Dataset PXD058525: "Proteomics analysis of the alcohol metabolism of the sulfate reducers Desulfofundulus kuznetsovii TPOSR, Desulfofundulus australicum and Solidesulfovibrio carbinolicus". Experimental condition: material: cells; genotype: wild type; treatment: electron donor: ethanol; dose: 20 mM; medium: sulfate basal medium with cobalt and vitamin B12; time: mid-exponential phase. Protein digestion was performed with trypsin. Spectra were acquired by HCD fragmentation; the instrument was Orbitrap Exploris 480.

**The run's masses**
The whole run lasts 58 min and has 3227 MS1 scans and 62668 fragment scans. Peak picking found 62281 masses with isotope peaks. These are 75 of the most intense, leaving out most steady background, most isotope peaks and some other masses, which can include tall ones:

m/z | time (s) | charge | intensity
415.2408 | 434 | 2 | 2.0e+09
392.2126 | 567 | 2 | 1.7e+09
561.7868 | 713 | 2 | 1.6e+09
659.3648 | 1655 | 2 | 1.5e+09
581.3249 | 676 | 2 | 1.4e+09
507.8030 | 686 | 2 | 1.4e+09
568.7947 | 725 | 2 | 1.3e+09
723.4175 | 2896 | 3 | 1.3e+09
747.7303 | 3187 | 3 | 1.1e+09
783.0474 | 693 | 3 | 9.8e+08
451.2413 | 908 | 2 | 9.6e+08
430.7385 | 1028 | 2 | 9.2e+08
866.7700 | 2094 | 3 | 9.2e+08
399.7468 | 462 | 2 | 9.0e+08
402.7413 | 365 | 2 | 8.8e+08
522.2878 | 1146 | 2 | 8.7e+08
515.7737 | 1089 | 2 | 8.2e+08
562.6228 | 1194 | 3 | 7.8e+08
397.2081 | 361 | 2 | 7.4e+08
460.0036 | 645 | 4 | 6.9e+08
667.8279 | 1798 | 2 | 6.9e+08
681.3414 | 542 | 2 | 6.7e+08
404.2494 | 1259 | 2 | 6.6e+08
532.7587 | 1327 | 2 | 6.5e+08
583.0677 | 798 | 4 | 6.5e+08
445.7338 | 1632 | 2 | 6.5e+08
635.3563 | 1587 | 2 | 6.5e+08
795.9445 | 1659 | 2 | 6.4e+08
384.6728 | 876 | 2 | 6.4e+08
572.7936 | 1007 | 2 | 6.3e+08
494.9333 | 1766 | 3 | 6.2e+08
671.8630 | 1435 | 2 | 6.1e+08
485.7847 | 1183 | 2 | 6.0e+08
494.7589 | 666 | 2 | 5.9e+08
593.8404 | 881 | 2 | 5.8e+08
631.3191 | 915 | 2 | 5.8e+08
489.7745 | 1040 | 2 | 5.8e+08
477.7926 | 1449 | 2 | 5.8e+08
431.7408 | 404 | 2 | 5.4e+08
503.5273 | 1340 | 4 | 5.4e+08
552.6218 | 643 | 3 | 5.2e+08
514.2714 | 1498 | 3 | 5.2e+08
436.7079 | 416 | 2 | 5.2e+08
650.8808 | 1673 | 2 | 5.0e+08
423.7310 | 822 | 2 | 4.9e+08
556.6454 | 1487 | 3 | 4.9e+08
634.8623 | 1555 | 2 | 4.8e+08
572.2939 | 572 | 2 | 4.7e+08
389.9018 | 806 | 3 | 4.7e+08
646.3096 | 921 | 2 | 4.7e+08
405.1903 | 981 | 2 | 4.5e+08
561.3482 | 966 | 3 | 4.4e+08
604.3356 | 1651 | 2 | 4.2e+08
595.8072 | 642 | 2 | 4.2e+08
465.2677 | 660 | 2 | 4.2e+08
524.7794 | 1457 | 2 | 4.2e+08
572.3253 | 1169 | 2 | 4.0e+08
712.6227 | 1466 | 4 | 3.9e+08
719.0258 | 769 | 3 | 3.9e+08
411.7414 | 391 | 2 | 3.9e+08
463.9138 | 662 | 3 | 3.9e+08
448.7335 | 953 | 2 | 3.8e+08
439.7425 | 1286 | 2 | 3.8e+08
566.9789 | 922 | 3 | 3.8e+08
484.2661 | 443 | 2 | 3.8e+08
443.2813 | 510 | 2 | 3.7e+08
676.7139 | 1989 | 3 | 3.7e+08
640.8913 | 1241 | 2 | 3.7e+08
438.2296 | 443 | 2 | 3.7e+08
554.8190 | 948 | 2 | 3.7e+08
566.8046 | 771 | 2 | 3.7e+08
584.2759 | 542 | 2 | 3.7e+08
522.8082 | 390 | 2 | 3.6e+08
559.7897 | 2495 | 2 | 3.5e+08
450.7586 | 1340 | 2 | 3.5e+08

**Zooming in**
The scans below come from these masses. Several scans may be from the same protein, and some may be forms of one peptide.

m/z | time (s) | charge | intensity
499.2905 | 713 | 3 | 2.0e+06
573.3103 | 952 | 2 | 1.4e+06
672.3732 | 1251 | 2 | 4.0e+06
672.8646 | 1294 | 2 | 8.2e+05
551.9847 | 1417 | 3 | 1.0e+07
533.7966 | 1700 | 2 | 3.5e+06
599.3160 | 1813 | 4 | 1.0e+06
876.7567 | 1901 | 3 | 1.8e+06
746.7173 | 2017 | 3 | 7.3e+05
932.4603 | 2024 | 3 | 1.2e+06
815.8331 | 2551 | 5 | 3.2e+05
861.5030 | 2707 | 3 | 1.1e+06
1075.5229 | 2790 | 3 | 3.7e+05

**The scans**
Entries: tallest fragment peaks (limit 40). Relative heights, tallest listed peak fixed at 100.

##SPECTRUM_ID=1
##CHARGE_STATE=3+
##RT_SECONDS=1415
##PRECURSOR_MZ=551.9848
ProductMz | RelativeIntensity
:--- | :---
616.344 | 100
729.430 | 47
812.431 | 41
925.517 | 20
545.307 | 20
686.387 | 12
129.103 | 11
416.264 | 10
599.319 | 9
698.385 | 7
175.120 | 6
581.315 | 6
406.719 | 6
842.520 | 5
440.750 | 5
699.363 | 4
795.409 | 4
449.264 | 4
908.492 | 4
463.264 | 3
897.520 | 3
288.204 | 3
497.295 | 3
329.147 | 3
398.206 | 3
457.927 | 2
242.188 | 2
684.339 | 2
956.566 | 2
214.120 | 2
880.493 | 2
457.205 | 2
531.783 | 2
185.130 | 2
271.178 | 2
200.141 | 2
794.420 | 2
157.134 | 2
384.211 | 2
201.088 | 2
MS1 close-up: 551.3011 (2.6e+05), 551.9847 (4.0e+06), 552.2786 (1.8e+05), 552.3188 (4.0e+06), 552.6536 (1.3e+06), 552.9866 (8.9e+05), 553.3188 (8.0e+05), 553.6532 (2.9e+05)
Fragment assignments:
mz,ion
175.120,y1
288.204,y2
416.264,y3
545.307,y4
616.344,y5
729.430,y6
842.520,y7
956.566,y8
242.188,b2
599.319,b6
698.385,b7
812.431,b8
406.719,b8++
925.517,b9
463.264,b9++
271.178,y2-NH3
794.420,b8-H2O
795.409,b8-NH3
398.206,b8-NH3++
908.492,b9-NH3
897.520,a9
157.134,internal IA-CO
185.130,internal IA
201.088,internal AE
214.120,internal VN
329.147,internal DVN
ID: IKGQGDVNIIAEQIR
Confidence in the match: 98%
Protein: biotin carboxylase (C3Y92_14710, A0A4P6HSN2, Solidesulfovibrio carbinolicus)

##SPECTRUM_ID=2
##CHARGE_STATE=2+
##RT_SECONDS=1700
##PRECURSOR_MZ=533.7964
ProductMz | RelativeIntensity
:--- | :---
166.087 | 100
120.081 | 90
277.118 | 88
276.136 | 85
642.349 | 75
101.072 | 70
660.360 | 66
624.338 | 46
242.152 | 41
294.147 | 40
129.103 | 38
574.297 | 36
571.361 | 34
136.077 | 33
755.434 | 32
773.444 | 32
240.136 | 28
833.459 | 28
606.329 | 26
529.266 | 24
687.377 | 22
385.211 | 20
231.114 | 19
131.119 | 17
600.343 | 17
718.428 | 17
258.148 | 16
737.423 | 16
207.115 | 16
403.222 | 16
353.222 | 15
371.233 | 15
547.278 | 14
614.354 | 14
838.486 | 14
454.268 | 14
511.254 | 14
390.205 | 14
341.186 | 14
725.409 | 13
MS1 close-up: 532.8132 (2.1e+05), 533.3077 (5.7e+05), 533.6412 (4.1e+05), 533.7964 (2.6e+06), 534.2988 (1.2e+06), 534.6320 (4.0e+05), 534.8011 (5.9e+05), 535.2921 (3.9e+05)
Fragment assignments:
mz,ion
166.087,y1
294.147,y2
258.148,b2
547.278,b5
660.360,b6
773.444,b7
276.136,y2-H2O
277.118,y2-NH3
390.205,y3-NH3
240.136,b2-H2O
341.186,b3-H2O
529.266,b5-H2O
642.349,b6-H2O
755.434,b7-H2O
242.152,internal LQ
403.222,internal TSTI
101.072,immonium Q
120.081,immonium F
ID: EKTSTILQF
Confidence in the match: 99%
Protein: biotin carboxylase (C3Y92_14710, A0A4P6HSN2, Solidesulfovibrio carbinolicus)

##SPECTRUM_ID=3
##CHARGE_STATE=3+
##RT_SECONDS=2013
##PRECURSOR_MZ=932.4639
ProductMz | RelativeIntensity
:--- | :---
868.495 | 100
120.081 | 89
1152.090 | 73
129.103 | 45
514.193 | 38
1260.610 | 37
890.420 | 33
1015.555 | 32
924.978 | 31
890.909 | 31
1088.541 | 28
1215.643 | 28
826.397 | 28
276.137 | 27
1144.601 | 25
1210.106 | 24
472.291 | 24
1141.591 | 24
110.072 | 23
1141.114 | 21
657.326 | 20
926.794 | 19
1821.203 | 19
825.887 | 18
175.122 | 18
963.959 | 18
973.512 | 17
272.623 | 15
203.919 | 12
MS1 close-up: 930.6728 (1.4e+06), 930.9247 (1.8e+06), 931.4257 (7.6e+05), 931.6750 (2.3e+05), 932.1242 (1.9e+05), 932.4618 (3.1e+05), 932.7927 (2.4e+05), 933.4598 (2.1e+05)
Fragment assignments: nothing assigned
ID: no confident match

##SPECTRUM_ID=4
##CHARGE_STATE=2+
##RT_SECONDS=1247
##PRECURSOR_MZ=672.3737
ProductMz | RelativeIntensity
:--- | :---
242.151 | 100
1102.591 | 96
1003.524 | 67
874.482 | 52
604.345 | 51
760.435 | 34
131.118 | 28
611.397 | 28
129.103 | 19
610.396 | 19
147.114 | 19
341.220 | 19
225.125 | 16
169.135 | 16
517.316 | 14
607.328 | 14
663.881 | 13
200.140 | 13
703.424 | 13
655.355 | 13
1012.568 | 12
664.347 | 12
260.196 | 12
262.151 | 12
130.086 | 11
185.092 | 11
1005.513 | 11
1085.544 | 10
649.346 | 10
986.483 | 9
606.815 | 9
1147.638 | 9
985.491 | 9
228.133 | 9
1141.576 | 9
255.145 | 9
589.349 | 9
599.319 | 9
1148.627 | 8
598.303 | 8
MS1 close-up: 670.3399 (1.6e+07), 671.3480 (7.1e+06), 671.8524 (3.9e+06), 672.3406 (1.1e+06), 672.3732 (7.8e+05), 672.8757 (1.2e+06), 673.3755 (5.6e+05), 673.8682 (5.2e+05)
Fragment assignments:
mz,ion
262.151,y2
517.316,y5
604.345,y6
760.435,y8
874.482,y9
1003.524,y10
1102.591,y11
242.151,b2
341.220,b3
225.125,b2-NH3
200.140,internal QV-CO
228.133,internal QV
ID: IQVENGVSAAISR
Confidence in the match: 99%
Protein: biotin carboxylase (C3Y92_14710, A0A4P6HSN2, Solidesulfovibrio carbinolicus)

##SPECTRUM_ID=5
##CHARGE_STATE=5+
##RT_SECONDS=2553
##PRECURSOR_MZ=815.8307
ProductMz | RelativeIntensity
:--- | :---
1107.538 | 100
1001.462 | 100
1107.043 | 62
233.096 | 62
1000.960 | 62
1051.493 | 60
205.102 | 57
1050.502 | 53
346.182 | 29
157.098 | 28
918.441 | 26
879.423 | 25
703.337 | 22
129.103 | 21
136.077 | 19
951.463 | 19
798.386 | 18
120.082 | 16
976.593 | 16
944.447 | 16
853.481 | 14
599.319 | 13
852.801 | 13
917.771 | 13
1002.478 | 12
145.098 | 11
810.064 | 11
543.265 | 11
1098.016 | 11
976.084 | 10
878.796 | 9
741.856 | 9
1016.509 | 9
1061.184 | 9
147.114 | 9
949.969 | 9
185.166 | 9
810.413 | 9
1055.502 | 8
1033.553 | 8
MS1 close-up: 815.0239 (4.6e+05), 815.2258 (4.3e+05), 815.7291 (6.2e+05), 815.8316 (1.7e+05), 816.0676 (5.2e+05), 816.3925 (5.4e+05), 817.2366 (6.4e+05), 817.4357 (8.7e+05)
Fragment assignments:
mz,ion
147.114,y1
976.084,y18++
852.801,y23+++
1016.509,b9
703.337,b12++
129.103,y1-H2O
136.077,immonium Y
976.593,y18++ isotope
ID: LHTHIPMDAPYEIPTEYDPNLALAIIWGKDLAEAKK at M+1
Confidence in the match: 55%
Could also be: another sequence or form [45%]
Protein: biotin carboxylase (C3Y92_14710, A0A4P6HSN2, Solidesulfovibrio carbinolicus), if the peptide is right

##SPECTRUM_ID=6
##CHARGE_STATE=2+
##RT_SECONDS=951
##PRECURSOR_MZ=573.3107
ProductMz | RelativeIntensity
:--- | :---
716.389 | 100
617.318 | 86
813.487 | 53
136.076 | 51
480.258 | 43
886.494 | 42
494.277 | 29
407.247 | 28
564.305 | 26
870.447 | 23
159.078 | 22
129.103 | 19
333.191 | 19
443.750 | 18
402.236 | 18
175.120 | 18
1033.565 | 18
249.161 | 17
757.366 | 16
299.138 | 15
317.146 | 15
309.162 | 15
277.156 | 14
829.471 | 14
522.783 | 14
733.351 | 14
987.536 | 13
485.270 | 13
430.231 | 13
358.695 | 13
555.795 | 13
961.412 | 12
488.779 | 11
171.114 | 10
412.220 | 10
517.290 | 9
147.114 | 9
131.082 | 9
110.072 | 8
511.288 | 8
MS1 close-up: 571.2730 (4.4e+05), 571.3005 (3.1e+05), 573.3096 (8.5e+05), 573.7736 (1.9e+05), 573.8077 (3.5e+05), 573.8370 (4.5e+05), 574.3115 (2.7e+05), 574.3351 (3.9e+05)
Fragment assignments:
mz,ion
175.120,y1
333.191,y3
480.258,y4
617.318,y5
309.162,y5++
716.389,y6
358.695,y6++
829.471,y7
886.494,y8
443.750,y8++
987.536,y9
494.277,y9++
522.783,y10++
159.078,b2
317.146,b4
430.231,b5
870.447,b9
485.270,y9-H2O++
299.138,b4-H2O
412.220,b5-H2O
511.288,b6-H2O
131.082,a2
402.236,a5
564.305,p-H2O++
171.114,internal GI
110.072,immonium H
ID: TGTGIVHFGTR
Confidence in the match: 99%
Protein: biotin carboxylase (C3Y92_14710, A0A4P6HSN2, Solidesulfovibrio carbinolicus)

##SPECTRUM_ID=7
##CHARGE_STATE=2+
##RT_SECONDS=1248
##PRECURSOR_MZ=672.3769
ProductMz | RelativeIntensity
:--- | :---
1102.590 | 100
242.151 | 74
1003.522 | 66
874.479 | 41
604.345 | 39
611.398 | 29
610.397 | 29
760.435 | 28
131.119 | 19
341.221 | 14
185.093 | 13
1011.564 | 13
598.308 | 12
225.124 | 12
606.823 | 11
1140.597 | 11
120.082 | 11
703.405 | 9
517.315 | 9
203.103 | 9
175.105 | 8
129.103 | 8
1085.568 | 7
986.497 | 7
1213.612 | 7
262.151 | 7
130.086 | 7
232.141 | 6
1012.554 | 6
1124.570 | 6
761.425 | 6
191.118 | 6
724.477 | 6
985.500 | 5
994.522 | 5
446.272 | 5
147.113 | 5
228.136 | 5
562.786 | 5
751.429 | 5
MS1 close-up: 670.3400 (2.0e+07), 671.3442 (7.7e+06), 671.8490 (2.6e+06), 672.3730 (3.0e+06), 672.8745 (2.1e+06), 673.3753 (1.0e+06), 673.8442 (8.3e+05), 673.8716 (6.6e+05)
Same precursor as scan 4 and at about the same time. Shared peaks include scan 4's b3, y2, y5, y6, y8, y9, y10 and y11.
Fragment assignments:
mz,ion
262.151,y2
446.272,y4
517.315,y5
604.345,y6
760.435,y8
874.479,y9
1003.522,y10
1102.590,y11
242.151,b2
341.221,b3
986.497,y10-NH3
1085.568,y11-NH3
606.823,y12-H2O++
225.124,b2-NH3
228.136,internal QV
ID: IQVENGVSAAISR
Confidence in the match: 90%
Protein: biotin carboxylase (C3Y92_14710, A0A4P6HSN2, Solidesulfovibrio carbinolicus)

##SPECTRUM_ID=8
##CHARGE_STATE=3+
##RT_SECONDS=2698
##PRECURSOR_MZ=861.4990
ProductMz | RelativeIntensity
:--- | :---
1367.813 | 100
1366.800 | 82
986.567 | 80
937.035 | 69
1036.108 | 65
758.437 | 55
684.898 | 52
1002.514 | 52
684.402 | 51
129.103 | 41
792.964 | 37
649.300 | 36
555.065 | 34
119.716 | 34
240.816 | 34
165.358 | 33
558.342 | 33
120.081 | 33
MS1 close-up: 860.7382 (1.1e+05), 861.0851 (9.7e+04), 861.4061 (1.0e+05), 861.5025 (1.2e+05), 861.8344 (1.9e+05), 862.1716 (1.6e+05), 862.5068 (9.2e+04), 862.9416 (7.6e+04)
Fragment assignments: nothing assigned
ID: none found

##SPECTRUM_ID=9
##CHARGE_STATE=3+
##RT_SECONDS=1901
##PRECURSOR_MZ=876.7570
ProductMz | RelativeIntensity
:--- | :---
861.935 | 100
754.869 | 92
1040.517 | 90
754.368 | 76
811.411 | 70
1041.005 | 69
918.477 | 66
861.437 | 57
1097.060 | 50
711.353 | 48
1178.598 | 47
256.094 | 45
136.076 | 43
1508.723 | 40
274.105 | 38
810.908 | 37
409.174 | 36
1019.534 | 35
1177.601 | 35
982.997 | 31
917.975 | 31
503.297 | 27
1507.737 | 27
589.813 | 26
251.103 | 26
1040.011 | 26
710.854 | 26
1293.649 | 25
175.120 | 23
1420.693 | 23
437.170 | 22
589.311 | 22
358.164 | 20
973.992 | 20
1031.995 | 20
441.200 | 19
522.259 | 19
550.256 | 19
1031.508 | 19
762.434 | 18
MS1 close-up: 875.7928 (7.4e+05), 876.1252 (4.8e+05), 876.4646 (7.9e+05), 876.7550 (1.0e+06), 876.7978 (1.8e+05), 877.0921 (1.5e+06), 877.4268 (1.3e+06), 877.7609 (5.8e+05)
Fragment assignments:
mz,ion
175.120,y1
503.297,y4
762.434,y6
1019.534,y9
1177.601,y11
589.311,y11++
1420.693,y14
710.854,y14++
1507.737,y15
754.368,y15++
810.908,y16++
861.437,y17++
917.975,y18++
1040.011,y20++
274.105,b3
437.170,b4
550.256,b5
973.992,y19-NH3++
1031.508,y20-NH3++
256.094,b3-H2O
409.174,a4
522.259,a5
358.164,internal LDE
136.076,immonium Y
589.813,y11++ isotope
754.869,y15++ isotope
811.411,y16++ isotope
861.935,y17++ isotope
918.477,y18++ isotope
1178.598,y11 isotope
ID: GTDYLDELTLSGADGTGAEMKTNIR
Confidence in the match: 99%
Protein: biotin carboxylase (C3Y92_14710, A0A4P6HSN2, Solidesulfovibrio carbinolicus)

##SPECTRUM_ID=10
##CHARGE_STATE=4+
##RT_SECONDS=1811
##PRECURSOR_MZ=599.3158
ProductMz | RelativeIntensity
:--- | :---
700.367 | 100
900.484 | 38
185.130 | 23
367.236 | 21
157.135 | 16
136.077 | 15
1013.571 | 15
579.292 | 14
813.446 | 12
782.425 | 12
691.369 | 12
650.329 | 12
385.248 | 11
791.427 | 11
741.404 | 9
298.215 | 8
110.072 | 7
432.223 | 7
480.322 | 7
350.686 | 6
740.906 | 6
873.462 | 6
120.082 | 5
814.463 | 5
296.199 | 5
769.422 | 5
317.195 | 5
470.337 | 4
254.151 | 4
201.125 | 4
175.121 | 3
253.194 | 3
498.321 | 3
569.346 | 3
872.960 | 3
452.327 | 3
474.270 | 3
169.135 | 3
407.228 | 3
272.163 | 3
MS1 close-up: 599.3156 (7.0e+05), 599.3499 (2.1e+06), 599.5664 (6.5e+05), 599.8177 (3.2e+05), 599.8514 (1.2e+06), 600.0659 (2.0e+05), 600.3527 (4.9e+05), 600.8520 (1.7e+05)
Fragment assignments:
mz,ion
175.121,y1
317.195,y3
432.223,y4
579.292,y5
650.329,y6
569.346,b5
691.369,b12++
740.906,b13++
791.427,b14++
872.960,b15++
782.425,b14-H2O++
120.082,immonium F
136.077,immonium Y
741.404,b13++ isotope
873.462,b15++ isotope
ID: RVEIAPGFRPEEVTYAFDAAR
Confidence in the match: 90%
Protein: biotin carboxylase (C3Y92_14710, A0A4P6HSN2, Solidesulfovibrio carbinolicus)
Probably mixed in: ALLSLPEGELR (2+), giving b2 185.130, b3 298.215, b4 385.248, y4 474.270, y6 700.367, y7 813.446, y8 900.484, y9 1013.571

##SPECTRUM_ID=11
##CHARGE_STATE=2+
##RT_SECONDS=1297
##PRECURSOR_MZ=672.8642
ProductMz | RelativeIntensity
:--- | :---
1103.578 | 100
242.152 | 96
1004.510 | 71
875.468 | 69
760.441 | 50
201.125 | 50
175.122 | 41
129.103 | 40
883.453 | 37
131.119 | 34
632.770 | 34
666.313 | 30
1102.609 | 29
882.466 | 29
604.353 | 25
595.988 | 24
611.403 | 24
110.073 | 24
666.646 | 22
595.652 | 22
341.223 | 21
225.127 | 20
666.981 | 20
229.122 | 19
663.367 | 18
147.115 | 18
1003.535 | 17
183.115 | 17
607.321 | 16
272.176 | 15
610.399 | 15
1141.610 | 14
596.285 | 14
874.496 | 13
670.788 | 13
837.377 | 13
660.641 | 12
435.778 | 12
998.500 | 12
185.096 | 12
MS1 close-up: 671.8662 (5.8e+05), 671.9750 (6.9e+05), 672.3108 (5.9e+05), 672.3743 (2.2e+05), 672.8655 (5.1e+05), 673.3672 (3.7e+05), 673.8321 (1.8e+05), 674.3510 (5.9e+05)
Compared with scan 7, this peptide measures about 0.97 Da heavier. Shared peaks include scan 7's b2, b3, y6 and y8. Shifted by that mass: scan 7's y9 to 875.468, y10 to 1004.510, y11 to 1103.578.
Fragment assignments:
mz,ion
175.122,y1
604.353,y6
760.441,y8
875.468,y9
1004.510,y10
1103.578,y11
242.152,b2
341.223,b3
607.321,y12-H2O++
225.127,b2-NH3
183.115,internal IS-H2O
201.125,internal IS
229.122,internal VE
ID: IQVEN[+0.9840]GVSAAISR
Confidence in the match: 99%
Protein: biotin carboxylase (C3Y92_14710, A0A4P6HSN2, Solidesulfovibrio carbinolicus)

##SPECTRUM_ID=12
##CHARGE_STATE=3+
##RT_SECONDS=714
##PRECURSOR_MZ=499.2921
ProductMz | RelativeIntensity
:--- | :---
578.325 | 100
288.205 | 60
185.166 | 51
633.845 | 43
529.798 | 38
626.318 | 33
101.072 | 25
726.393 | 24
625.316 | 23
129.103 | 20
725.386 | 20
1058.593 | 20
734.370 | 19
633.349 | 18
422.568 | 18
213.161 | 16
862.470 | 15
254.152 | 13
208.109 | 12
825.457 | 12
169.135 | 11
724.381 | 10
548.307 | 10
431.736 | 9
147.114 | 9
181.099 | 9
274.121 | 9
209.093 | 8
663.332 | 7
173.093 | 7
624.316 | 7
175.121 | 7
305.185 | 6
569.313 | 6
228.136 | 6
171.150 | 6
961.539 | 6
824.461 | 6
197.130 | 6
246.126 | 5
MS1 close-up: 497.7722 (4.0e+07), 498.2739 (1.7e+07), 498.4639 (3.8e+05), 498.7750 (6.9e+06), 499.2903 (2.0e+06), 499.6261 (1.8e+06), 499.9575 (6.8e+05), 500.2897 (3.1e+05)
Fragment assignments:
mz,ion
147.114,y1
305.185,y3
548.307,y6
663.332,y7
734.370,y8
862.470,y9
431.736,y9++
961.539,y10
1058.593,y11
529.798,y11++
578.325,y12++
213.161,b2
129.103,y1-H2O
569.313,y12-H2O++
633.349,y13-H2O++
633.845,y13-NH3++
185.166,a2
169.135,internal PV-CO
173.093,internal AT
197.130,internal PV
228.136,internal VQ
101.072,immonium Q
ID: LVQPPVKADAATGTK
Confidence in the match: 99%
Protein: Metalloendopeptidase (C3Y92_14435, A0A4P6HNW1, Solidesulfovibrio carbinolicus)

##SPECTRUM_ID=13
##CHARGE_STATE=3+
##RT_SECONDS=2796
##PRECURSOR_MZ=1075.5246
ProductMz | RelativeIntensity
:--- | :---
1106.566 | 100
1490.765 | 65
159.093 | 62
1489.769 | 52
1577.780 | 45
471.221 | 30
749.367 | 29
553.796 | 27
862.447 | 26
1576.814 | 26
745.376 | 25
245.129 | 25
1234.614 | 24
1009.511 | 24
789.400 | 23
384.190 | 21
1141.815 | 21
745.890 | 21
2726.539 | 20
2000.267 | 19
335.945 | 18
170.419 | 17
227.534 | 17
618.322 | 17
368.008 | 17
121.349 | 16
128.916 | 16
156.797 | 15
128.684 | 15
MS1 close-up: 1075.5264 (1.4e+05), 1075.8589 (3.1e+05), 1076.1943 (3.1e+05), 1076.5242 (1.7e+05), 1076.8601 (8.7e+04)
Fragment assignments:
mz,ion
618.322,y5
749.367,y6
862.447,y7
1009.511,y8
1106.566,y9
553.796,y9++
1234.614,y10
1489.769,y13
745.376,y13++
245.129,internal PF
384.190,internal PTGQ
159.093,immonium W
1490.765,y13 isotope
ID: EVGYDNVGTWEWIVSPTGQPFLMEVNTR
Confidence in the match: 90%
Protein: biotin carboxylase (C3Y92_14710, A0A4P6HSN2, Solidesulfovibrio carbinolicus)

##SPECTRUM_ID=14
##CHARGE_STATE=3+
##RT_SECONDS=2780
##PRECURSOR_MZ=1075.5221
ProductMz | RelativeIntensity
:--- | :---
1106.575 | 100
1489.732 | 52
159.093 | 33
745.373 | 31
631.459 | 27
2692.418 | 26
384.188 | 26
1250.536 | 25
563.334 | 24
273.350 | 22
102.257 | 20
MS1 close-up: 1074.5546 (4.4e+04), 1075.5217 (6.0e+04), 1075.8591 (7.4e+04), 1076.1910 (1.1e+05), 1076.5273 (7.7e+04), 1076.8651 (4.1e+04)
Fragment assignments:
mz,ion
1106.575,y9
1489.732,y13
745.373,y13++
1250.536,b11
384.188,internal PTGQ
159.093,immonium W
ID: EVGYDNVGTWEWIVSPTGQPFLMEVNTR
Confidence in the match: 60%
Could also be: another sequence or form [40%]
Protein: biotin carboxylase (C3Y92_14710, A0A4P6HSN2, Solidesulfovibrio carbinolicus), if the peptide is right

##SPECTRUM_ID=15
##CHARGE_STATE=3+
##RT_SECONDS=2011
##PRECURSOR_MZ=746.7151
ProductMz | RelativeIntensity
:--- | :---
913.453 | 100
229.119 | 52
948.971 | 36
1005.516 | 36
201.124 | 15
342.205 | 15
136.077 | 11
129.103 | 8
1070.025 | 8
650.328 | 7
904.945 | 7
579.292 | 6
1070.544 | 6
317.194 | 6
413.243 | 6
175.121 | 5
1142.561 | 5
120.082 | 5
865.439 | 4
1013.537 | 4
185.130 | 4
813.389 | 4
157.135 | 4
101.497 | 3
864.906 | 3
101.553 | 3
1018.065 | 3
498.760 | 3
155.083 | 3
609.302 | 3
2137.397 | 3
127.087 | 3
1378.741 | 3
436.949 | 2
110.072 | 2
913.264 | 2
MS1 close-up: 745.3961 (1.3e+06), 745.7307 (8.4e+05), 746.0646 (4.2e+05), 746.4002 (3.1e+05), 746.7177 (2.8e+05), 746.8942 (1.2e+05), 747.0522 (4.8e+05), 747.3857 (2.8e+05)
Compared with scan 10, the neutral mass is about 156.11 Da lighter. Recurring here: that scan's y1, y3, y5 and y6. Moved by the same mass: scan 10's b5 to 413.243 (b4 here).
Fragment assignments:
mz,ion
175.121,y1
317.194,y3
579.292,y5
650.328,y6
813.389,y7
1142.561,y10
913.453,y16++
948.971,y17++
1005.516,y18++
1070.025,y19++
229.119,b2
342.205,b3
413.243,b4
904.945,y16-NH3++
201.124,a2
127.087,internal PG-CO
155.083,internal PG
157.135,internal IA-CO
185.130,internal IA
120.082,immonium F
136.077,immonium Y
ID: VEIAPGFRPEEVTYAFDAAR
Confidence in the match: 99%
Protein: biotin carboxylase (C3Y92_14710, A0A4P6HSN2, Solidesulfovibrio carbinolicus)

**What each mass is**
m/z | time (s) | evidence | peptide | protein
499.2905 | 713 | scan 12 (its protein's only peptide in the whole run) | LVQPPVKADAATGTK | Metalloendopeptidase (A0A4P6HNW1) (rests on one peptide)
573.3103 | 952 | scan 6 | TGTGIVHFGTR | biotin carboxylase (A0A4P6HSN2)
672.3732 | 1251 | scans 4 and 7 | IQVENGVSAAISR | biotin carboxylase (A0A4P6HSN2)
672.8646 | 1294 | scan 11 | IQVEN[+0.9840]GVSAAISR | biotin carboxylase (A0A4P6HSN2)
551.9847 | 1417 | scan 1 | IKGQGDVNIIAEQIR | biotin carboxylase (A0A4P6HSN2)
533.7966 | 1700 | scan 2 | EKTSTILQF | biotin carboxylase (A0A4P6HSN2)
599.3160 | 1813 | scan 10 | RVEIAPGFRPEEVTYAFDAAR | biotin carboxylase (A0A4P6HSN2)
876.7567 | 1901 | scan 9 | GTDYLDELTLSGADGTGAEMKTNIR | biotin carboxylase (A0A4P6HSN2)
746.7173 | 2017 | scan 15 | VEIAPGFRPEEVTYAFDAAR | biotin carboxylase (A0A4P6HSN2)
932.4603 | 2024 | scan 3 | unassigned | -
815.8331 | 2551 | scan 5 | LHTHIPMDAPYEIPTEYDPNLALAIIWGKDLAEAKK at M+1 (uncertain) | biotin carboxylase (A0A4P6HSN2), if the peptide is right
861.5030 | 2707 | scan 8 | unassigned | -
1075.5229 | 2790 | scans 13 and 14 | EVGYDNVGTWEWIVSPTGQPFLMEVNTR | biotin carboxylase (A0A4P6HSN2)

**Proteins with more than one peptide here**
- Scans 1, 2, 4, 6, 7, 9, 10, 11, 13 and 15: 8 peptides of biotin carboxylase (C3Y92_14710, A0A4P6HSN2, Solidesulfovibrio carbinolicus). These scans cover residues 233-243, 255-275, 290-345, 436-460 and 464-472 of its 472 residues. Scans 5 and 14 may belong here too.